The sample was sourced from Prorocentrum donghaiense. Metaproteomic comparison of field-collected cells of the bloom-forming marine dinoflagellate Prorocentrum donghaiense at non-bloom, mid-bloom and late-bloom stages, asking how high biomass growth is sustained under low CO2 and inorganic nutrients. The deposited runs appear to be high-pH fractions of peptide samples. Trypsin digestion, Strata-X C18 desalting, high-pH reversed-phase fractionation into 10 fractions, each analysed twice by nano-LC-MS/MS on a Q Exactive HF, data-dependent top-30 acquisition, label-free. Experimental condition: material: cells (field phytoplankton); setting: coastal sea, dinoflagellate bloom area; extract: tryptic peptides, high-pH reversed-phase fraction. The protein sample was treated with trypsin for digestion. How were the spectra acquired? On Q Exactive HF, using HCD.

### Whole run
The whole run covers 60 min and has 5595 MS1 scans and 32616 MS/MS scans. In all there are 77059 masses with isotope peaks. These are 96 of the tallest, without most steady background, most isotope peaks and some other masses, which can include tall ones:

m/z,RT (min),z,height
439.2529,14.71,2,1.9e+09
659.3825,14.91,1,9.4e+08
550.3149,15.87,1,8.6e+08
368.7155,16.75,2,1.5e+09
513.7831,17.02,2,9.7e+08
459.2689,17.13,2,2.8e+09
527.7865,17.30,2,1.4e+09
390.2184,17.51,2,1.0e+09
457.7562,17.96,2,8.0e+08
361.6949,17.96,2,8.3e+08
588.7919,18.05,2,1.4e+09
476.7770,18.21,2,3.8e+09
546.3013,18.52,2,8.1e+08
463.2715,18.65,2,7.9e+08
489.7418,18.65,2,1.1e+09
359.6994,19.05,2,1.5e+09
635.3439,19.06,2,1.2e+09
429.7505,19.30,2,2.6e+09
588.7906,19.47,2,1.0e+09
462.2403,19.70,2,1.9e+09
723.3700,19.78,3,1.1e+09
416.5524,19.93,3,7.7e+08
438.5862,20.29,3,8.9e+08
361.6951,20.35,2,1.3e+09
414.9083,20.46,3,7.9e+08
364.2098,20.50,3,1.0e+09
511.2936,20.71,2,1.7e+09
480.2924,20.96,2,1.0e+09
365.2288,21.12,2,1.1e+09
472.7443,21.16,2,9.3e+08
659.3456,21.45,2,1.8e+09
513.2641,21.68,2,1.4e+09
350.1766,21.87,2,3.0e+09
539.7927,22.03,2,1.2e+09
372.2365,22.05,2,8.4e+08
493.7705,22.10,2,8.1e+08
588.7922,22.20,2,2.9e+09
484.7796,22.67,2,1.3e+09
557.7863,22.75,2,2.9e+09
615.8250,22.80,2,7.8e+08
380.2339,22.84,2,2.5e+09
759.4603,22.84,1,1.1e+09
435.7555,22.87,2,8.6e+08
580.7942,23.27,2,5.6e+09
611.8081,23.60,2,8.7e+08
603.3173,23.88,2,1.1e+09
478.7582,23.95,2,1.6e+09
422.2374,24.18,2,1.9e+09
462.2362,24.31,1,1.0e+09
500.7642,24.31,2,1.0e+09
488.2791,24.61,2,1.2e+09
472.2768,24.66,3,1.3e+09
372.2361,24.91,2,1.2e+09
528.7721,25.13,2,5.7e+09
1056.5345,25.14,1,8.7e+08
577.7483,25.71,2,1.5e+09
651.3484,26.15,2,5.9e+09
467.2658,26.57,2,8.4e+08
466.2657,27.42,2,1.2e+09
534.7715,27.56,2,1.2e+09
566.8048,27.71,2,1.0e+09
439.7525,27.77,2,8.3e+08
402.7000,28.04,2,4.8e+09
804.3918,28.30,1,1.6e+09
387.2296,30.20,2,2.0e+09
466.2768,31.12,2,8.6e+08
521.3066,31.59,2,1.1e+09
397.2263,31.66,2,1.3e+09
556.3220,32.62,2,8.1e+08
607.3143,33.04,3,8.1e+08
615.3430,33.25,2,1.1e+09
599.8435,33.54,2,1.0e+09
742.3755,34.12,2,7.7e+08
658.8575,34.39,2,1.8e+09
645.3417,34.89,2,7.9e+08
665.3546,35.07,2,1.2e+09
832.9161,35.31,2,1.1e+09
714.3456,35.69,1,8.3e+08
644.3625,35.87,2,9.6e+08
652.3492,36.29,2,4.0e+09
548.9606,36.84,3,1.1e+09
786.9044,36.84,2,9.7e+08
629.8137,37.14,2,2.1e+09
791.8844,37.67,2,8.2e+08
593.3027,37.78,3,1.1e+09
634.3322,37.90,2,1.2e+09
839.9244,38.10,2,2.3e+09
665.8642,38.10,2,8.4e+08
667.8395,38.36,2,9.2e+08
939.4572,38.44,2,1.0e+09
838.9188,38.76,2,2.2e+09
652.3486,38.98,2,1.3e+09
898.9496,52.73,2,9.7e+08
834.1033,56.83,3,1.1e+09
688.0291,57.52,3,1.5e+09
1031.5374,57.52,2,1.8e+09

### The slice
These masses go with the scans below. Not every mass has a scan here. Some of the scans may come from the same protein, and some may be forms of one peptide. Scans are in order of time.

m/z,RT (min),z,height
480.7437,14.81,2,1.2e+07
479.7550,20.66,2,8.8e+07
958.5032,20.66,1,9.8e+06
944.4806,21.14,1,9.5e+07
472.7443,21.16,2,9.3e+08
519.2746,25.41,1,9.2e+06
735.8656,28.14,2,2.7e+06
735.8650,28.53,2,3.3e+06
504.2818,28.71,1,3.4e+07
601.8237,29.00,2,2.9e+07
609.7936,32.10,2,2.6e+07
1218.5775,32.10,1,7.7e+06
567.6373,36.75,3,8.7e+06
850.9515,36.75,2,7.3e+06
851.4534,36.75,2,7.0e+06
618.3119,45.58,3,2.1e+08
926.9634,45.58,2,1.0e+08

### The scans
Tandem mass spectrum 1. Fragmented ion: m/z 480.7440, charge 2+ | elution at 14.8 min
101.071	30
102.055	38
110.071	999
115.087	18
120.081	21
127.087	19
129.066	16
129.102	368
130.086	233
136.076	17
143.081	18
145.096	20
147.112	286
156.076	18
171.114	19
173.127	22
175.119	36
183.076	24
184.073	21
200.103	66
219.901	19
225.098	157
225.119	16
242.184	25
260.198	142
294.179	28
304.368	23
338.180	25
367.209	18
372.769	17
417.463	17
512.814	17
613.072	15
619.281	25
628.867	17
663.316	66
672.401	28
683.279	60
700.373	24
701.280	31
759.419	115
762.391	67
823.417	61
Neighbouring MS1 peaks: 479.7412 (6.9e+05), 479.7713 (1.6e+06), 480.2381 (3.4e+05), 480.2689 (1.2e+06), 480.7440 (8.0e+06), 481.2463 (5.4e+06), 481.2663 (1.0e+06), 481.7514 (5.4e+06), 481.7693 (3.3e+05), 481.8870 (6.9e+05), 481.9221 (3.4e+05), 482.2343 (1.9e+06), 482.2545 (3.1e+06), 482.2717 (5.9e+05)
Best match: HSIM(+15.99)SELK (98%)
Ion assignments: 147.112 is y1 | 260.198 is y2 | 823.417 is y7 | 225.098 is b2 | 338.180 is b3 | 701.280 is b6 | 129.102 is y1-H2O | 130.086 is y1-NH3 | 242.184 is y2-H2O | 759.419 is y7-CH4SO | 683.279 is b6-H2O | 102.055 is imm E | 110.071 is imm H

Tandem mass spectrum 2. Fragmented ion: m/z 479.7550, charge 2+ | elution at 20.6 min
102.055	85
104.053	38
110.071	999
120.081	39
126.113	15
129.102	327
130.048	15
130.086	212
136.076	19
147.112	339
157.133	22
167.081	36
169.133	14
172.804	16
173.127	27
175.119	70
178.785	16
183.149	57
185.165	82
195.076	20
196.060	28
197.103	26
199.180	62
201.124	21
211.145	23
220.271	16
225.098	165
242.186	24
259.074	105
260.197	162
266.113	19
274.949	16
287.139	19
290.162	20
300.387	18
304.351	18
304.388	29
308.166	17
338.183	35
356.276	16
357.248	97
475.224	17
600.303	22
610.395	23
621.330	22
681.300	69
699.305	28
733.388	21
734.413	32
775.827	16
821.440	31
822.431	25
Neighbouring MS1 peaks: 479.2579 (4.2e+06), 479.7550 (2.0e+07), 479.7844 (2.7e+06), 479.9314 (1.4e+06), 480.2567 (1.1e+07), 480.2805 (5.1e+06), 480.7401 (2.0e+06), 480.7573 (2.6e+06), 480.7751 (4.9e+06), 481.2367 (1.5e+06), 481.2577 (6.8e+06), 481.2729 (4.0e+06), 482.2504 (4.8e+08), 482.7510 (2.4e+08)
Against scan 1, the neutral mass is about 1.98 Da lighter. Shared peaks include that scan's b2, b3, y1 and y2. Moved by the same mass: scan 1's y7 to 821.440.
Best match: HSIMSE(+14.02)LK (85%) / something unlisted (15%)
Ion assignments: 147.112 is y1 | 260.197 is y2 | 621.330 is y5 | 734.413 is y6 | 821.440 is y7 | 225.098 is b2 | 338.183 is b3 | 129.102 is y1-H2O | 130.086 is y1-NH3 | 242.186 is y2-H2O | 681.300 is b6-H2O | 197.103 is a2 | 173.127 is internal SI-CO | 201.124 is internal SI | 475.224 is internal IMSE(+14.02) | 104.053 is imm M | 110.071 is imm H

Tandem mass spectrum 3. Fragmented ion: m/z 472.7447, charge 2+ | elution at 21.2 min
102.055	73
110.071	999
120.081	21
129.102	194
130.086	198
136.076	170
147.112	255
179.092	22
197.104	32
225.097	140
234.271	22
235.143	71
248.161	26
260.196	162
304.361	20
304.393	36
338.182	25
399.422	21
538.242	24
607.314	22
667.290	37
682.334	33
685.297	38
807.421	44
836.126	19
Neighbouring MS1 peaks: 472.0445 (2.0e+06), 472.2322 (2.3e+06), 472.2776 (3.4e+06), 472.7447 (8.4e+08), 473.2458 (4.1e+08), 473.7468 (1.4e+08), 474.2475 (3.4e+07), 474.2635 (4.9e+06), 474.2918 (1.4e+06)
Compared with scan 2, this peptide measures about 14.02 Da lighter. Recurring here: that scan's b2, b3, y1 and y2. Moved by the same mass: scan 2's y5 to 607.314, y7 to 807.421.
Best match: HSIMSELK (99%)
Ion assignments: 147.112 is y1 | 260.196 is y2 | 607.314 is y5 | 807.421 is y7 | 225.097 is b2 | 338.182 is b3 | 685.297 is b6 | 129.102 is y1-H2O | 130.086 is y1-NH3 | 538.242 is b5-H2O | 667.290 is b6-H2O | 197.104 is a2 | 102.055 is imm E | 110.071 is imm H

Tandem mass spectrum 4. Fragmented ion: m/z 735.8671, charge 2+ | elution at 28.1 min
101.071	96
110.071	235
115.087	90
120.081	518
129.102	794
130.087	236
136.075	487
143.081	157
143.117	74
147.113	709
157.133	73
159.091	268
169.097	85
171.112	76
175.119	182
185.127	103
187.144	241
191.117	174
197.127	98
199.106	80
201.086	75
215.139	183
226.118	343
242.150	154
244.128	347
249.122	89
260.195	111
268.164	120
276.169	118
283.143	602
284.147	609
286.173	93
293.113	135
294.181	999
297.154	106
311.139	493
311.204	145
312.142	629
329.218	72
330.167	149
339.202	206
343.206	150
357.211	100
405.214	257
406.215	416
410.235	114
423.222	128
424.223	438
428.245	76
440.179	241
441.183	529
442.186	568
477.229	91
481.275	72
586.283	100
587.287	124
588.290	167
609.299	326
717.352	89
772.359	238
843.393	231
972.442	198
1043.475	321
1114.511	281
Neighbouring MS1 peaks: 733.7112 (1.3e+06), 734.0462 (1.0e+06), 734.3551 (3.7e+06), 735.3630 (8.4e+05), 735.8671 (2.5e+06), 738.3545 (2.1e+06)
Best match: AATLAAEAYGQGGYK (99%)
Ion assignments: 147.113 is y1 | 424.223 is y4 | 609.299 is y6 | 772.359 is y7 | 843.393 is y8 | 972.442 is y9 | 1043.475 is y10 | 1114.511 is y11 | 143.081 is b2 | 244.128 is b3 | 357.211 is b4 | 428.245 is b5 | 129.102 is y1-H2O | 130.087 is y1-NH3 | 226.118 is b3-H2O | 339.202 is b4-H2O | 410.235 is b5-H2O | 481.275 is b6-H2O | 115.087 is a2 | 329.218 is a4 | 268.164 is internal ATL-H2O | 286.173 is internal ATL | 101.071 is imm Q | 136.075 is imm Y

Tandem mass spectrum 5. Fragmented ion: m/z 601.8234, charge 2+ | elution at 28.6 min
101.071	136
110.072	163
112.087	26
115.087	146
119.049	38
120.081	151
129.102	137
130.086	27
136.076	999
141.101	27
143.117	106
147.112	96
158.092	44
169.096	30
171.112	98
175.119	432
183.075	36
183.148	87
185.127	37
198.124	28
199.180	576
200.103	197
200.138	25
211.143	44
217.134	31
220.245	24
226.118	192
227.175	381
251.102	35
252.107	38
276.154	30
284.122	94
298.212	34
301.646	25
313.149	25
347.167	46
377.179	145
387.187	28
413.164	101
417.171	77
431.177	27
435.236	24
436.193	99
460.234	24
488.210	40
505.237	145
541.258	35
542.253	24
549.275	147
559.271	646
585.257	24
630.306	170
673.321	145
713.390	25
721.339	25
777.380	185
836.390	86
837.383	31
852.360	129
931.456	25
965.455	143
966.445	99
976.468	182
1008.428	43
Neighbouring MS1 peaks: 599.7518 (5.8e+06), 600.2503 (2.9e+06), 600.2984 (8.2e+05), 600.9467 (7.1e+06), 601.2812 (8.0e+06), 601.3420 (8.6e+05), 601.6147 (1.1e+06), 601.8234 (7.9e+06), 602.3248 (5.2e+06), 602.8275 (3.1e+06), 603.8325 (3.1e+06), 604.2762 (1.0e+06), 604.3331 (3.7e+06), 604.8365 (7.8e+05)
Best match: LLAQFAPGEEK (99%)
Ion assignments: 147.112 is y1 | 276.154 is y2 | 559.271 is y5 | 630.306 is y6 | 777.380 is y7 | 976.468 is y9 | 227.175 is b2 | 298.212 is b3 | 129.102 is y1-H2O | 130.086 is y1-NH3 | 387.187 is y3-H2O | 541.258 is y5-H2O | 542.253 is y5-NH3 | 199.180 is a2 | 226.118 is internal APG | 284.122 is internal PGE | 347.167 is internal AQF | 413.164 is internal PGEE | 101.071 is imm Q | 120.081 is imm F

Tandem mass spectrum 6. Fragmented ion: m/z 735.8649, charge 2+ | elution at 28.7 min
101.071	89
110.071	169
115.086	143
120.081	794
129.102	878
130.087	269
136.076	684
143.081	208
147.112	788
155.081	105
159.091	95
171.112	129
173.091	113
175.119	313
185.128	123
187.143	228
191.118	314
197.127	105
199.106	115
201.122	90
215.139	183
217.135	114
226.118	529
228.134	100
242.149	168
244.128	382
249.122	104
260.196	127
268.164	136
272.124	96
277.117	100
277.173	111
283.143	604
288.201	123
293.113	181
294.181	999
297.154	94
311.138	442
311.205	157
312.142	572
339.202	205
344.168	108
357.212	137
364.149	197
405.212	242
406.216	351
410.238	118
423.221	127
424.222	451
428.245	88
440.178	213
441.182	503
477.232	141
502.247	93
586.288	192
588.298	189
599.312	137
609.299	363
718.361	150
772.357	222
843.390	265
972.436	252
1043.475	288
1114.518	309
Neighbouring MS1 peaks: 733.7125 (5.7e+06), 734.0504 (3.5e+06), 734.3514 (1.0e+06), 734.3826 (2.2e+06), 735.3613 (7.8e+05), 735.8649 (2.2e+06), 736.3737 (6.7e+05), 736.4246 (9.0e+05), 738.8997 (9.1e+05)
Same precursor as scan 4. Recurring here: scan 4's y1, y4, y6, y7, y8, y9, y10 and y11.
Best match: AATLAAEAYGQGGYK (99%)
Ion assignments: 147.112 is y1 | 424.222 is y4 | 609.299 is y6 | 772.357 is y7 | 843.390 is y8 | 972.436 is y9 | 1043.475 is y10 | 1114.518 is y11 | 143.081 is b2 | 244.128 is b3 | 357.212 is b4 | 428.245 is b5 | 129.102 is y1-H2O | 130.087 is y1-NH3 | 226.118 is b3-H2O | 339.202 is b4-H2O | 410.238 is b5-H2O | 115.086 is a2 | 272.124 is internal AAE | 364.149 is internal EAY | 101.071 is imm Q | 136.076 is imm Y

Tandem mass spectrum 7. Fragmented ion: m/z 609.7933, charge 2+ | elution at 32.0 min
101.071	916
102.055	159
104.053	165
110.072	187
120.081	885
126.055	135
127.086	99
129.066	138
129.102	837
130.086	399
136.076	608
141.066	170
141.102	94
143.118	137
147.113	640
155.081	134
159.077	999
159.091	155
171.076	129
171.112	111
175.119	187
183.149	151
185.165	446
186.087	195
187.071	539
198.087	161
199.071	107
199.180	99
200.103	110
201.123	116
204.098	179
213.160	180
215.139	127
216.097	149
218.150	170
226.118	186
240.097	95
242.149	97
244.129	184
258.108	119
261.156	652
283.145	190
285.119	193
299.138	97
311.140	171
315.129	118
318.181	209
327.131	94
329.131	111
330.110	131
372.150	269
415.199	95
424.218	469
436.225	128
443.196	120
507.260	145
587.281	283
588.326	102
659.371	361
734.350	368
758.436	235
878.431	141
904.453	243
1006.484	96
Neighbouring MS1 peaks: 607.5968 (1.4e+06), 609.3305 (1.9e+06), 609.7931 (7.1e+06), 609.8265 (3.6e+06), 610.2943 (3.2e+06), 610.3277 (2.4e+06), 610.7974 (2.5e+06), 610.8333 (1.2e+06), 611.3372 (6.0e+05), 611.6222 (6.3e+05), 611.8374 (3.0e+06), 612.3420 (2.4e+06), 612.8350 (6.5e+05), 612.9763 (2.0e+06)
Best match: DAQGIFYYNK (99%)
Ion assignments: 147.113 is y1 | 261.156 is y2 | 424.218 is y3 | 587.281 is y4 | 734.350 is y5 | 904.453 is y7 | 187.071 is b2 | 315.129 is b3 | 372.150 is b4 | 129.102 is y1-H2O | 130.086 is y1-NH3 | 244.129 is y2-NH3 | 159.077 is a2 | 143.118 is internal GI-CO | 171.112 is internal GI | 186.087 is internal QG | 200.103 is internal AQ | 283.145 is internal FY-CO | 299.138 is internal YY-CO | 311.140 is internal FY | 318.181 is internal GIF | 327.131 is internal YY | 101.071 is imm Q | 120.081 is imm F | 136.076 is imm Y

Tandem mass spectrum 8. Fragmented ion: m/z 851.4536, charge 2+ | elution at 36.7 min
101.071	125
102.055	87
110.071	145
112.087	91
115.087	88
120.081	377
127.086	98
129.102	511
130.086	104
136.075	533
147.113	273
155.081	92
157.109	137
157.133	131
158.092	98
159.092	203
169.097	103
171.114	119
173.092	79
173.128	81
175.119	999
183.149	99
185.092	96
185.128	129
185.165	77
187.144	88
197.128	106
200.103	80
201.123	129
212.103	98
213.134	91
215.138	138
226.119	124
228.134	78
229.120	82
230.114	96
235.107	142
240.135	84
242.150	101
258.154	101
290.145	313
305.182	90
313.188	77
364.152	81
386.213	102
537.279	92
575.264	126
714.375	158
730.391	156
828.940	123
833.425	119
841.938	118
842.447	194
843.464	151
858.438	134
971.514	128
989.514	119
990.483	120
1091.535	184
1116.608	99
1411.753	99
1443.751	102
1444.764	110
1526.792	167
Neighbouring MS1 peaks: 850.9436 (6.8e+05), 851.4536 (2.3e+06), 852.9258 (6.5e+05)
Best match: RTPFVELPLGATEDR at M+1 (80%) / something unlisted (20%)
Ion assignments: 175.119 is y1 | 290.145 is y2 | 858.438 is y8 | 971.514 is y9 | 1443.751 is y13 | 258.154 is b2 | 730.391 is b6 | 843.464 is b7 | 1411.753 is b13 | 1526.792 is b14 | 157.109 is y1-H2O | 158.092 is y1-NH3 | 841.938 is prec-H2O++ | 842.447 is prec-NH3++ | 212.103 is internal GAT-H2O | 230.114 is internal GAT | 242.150 is internal LGA | 102.055 is imm E | 112.087 is imm R-NH3 | 120.081 is imm F | 1444.764 is y13 M+1

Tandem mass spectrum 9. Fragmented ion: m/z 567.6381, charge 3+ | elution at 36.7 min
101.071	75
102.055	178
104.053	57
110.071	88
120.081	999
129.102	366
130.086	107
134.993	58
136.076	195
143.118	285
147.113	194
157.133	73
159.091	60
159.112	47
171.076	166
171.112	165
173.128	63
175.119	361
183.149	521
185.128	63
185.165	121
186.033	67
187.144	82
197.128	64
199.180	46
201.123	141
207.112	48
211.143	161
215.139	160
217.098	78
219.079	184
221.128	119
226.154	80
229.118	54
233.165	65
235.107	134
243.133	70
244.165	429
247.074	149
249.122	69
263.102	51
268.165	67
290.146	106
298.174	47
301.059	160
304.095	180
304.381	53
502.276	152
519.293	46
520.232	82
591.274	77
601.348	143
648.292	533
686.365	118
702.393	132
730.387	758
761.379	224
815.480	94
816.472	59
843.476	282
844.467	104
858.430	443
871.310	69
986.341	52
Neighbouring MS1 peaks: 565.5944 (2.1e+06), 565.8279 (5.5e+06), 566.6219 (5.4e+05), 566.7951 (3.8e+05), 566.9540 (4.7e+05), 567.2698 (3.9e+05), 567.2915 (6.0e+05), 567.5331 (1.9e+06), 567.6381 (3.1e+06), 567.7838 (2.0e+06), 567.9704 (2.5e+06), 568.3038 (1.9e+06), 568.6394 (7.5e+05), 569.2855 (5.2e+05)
Best match: RTPFVELPLGATEDR (99%)
Ion assignments: 175.119 is y1 | 290.146 is y2 | 520.232 is y4 | 591.274 is y5 | 648.292 is y6 | 761.379 is y7 | 858.430 is y8 | 502.276 is b4 | 601.348 is b5 | 730.387 is b6 | 843.476 is b7 | 702.393 is a6 | 815.480 is a7 | 143.118 is internal LG-CO | 171.112 is internal LG | 183.149 is internal LP-CO | 201.123 is internal VE-CO | 211.143 is internal LP | 215.139 is internal EL-CO | 229.118 is internal VE | 243.133 is internal EL | 268.165 is internal PLG | 102.055 is imm E | 120.081 is imm F

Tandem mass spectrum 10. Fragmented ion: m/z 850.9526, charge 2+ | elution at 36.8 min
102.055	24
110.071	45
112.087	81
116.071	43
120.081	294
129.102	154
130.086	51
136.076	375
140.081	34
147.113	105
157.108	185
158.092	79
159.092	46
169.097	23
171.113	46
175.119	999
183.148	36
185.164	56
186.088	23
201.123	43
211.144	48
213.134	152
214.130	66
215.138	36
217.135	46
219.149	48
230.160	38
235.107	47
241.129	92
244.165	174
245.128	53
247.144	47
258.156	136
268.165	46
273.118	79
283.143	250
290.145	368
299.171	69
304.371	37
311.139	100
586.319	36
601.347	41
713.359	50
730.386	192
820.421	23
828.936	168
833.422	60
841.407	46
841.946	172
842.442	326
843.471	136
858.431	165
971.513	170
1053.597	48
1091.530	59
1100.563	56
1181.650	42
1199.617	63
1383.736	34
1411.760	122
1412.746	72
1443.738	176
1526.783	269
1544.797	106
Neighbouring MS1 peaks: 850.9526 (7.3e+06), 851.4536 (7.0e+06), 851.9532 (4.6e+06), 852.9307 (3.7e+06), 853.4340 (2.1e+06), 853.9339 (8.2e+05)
Same neutral mass as scan 9, at another charge and at about the same time. The peaks in common include that scan's b5, b6, b7, y1, y2 and y8.
Best match: RTPFVELPLGATEDR (99%)
Ion assignments: 175.119 is y1 | 290.145 is y2 | 858.431 is y8 | 971.513 is y9 | 1100.563 is y10 | 1199.617 is y11 | 1443.738 is y13 | 1544.797 is y14 | 258.156 is b2 | 601.347 is b5 | 730.386 is b6 | 843.471 is b7 | 1053.597 is b9 | 1181.650 is b11 | 1411.760 is b13 | 1526.783 is b14 | 157.108 is y1-H2O | 158.092 is y1-NH3 | 273.118 is y2-NH3 | 841.407 is y8-NH3 | 241.129 is b2-NH3 | 713.359 is b6-NH3 | 230.160 is a2 | 841.946 is prec-H2O++ | 842.442 is prec-NH3++ | 171.113 is internal LG | 183.148 is internal LP-CO | 211.144 is internal LP | 217.135 is internal PF-CO | 219.149 is internal FV-CO | 245.128 is internal PF | 247.144 is internal FV | 268.165 is internal PLG | 586.319 is internal PFVEL | 102.055 is imm E | 112.087 is imm R-NH3 | 120.081 is imm F

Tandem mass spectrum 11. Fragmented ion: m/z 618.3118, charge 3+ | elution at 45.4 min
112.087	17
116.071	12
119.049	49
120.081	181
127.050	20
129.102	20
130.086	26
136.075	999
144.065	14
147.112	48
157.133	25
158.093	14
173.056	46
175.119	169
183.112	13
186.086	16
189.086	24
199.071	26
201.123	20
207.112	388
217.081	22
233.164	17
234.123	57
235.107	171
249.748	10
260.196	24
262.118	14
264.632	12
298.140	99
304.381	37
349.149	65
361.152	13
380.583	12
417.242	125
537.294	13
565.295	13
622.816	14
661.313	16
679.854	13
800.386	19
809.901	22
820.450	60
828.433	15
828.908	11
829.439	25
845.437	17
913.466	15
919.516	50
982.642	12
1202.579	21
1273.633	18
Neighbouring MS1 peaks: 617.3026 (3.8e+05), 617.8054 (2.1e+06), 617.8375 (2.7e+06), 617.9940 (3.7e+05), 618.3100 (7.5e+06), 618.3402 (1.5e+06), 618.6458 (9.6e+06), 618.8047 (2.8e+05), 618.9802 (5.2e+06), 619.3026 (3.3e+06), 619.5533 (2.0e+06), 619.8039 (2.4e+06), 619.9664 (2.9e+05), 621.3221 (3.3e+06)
Best match: YANFLDQALREDLER (99%)
Ion assignments: 175.119 is y1 | 417.242 is y3 | 661.313 is y5 | 565.295 is y9++ | 622.816 is y10++ | 809.901 is y13++ | 845.437 is y14++ | 235.107 is b2 | 349.149 is b3 | 158.093 is y1-NH3 | 800.386 is y6-NH3 | 913.466 is y7-NH3 | 207.112 is a2 | 186.086 is internal AN | 234.123 is internal NF-CO | 262.118 is internal NF | 112.087 is imm R-NH3 | 120.081 is imm F | 136.075 is imm Y

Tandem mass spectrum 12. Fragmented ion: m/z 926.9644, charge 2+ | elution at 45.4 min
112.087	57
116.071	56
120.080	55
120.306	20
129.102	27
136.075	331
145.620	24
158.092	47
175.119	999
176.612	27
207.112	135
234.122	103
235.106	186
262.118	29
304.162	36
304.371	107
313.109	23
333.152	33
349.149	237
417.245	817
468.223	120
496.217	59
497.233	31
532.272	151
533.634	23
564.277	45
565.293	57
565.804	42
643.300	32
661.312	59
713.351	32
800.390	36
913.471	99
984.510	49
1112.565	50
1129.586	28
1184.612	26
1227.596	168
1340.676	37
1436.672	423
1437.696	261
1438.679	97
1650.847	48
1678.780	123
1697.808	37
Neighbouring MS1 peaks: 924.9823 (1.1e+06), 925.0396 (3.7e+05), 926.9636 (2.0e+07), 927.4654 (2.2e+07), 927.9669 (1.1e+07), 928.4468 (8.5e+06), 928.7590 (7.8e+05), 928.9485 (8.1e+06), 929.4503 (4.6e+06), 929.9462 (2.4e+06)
Same neutral mass as scan 11, at another charge and at about the same time. Recurring here: scan 11's b2, b3, y1, y3, y5 and y9++.
Best match: YANFLDQALREDLER (99%)
Ion assignments: 175.119 is y1 | 304.162 is y2 | 417.245 is y3 | 532.272 is y4 | 661.312 is y5 | 1129.586 is y9 | 565.293 is y9++ | 235.106 is b2 | 349.149 is b3 | 496.217 is b4 | 1436.672 is b12 | 1678.780 is b14 | 158.092 is y1-NH3 | 643.300 is y5-H2O | 800.390 is y6-NH3 | 913.471 is y7-NH3 | 984.510 is y8-NH3 | 1112.565 is y9-NH3 | 1227.596 is y10-NH3 | 1340.676 is y11-NH3 | 207.112 is a2 | 468.223 is a4 | 234.122 is internal NF-CO | 262.118 is internal NF | 333.152 is internal ANF | 112.087 is imm R-NH3 | 120.080 is imm F | 136.075 is imm Y

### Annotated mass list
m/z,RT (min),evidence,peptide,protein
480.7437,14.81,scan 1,HSIM(+15.99)SELK,Histidine kinase/HSP90-like ATPase domain-containing protein (A0ABN9QPX7)
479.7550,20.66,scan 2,HSIMSE(+14.02)LK,Histidine kinase/HSP90-like ATPase domain-containing protein (A0ABN9QPX7)
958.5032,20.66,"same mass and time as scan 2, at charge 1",HSIMSE(+14.02)LK,Histidine kinase/HSP90-like ATPase domain-containing protein (A0ABN9QPX7)
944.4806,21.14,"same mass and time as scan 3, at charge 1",HSIMSELK,Histidine kinase/HSP90-like ATPase domain-containing protein (A0ABN9QPX7)
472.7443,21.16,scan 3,HSIMSELK,Histidine kinase/HSP90-like ATPase domain-containing protein (A0ABN9QPX7)
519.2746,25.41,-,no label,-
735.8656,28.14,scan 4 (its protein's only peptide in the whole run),AATLAAEAYGQGGYK,Uncharacterized protein (A0ABN9XJ76) (rests on one peptide)
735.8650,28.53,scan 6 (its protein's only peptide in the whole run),AATLAAEAYGQGGYK,Uncharacterized protein (A0ABN9XJ76) (rests on one peptide)
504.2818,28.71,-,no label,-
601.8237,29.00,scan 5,LLAQFAPGEEK,magnesium chelatase (A0ABN9WVW0)
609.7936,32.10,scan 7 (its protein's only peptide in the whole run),DAQGIFYYNK,WW domain-containing protein (A0ABN9PTB5) (rests on one peptide)
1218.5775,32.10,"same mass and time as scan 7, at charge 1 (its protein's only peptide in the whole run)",DAQGIFYYNK,WW domain-containing protein (A0ABN9PTB5) (rests on one peptide)
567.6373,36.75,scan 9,RTPFVELPLGATEDR,magnesium chelatase (A0ABN9WVW0)
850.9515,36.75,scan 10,RTPFVELPLGATEDR,magnesium chelatase (A0ABN9WVW0)
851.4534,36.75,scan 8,RTPFVELPLGATEDR at M+1 (uncertain),"magnesium chelatase (A0ABN9WVW0), if the peptide is right"
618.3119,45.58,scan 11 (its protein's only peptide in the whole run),YANFLDQALREDLER,40S ribosomal protein S18 (A0ABN9UL79) (rests on one peptide)
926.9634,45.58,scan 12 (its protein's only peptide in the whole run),YANFLDQALREDLER,40S ribosomal protein S18 (A0ABN9UL79) (rests on one peptide)

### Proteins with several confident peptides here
- Scans 5, 9 and 10: 2 peptides of magnesium chelatase (PCOR1329_LOCUS71058, A0ABN9WVW0, Prorocentrum cordatum). These scans cover residues 17-31 and 155-165 of its 290 residues. Scan 8 may belong here too.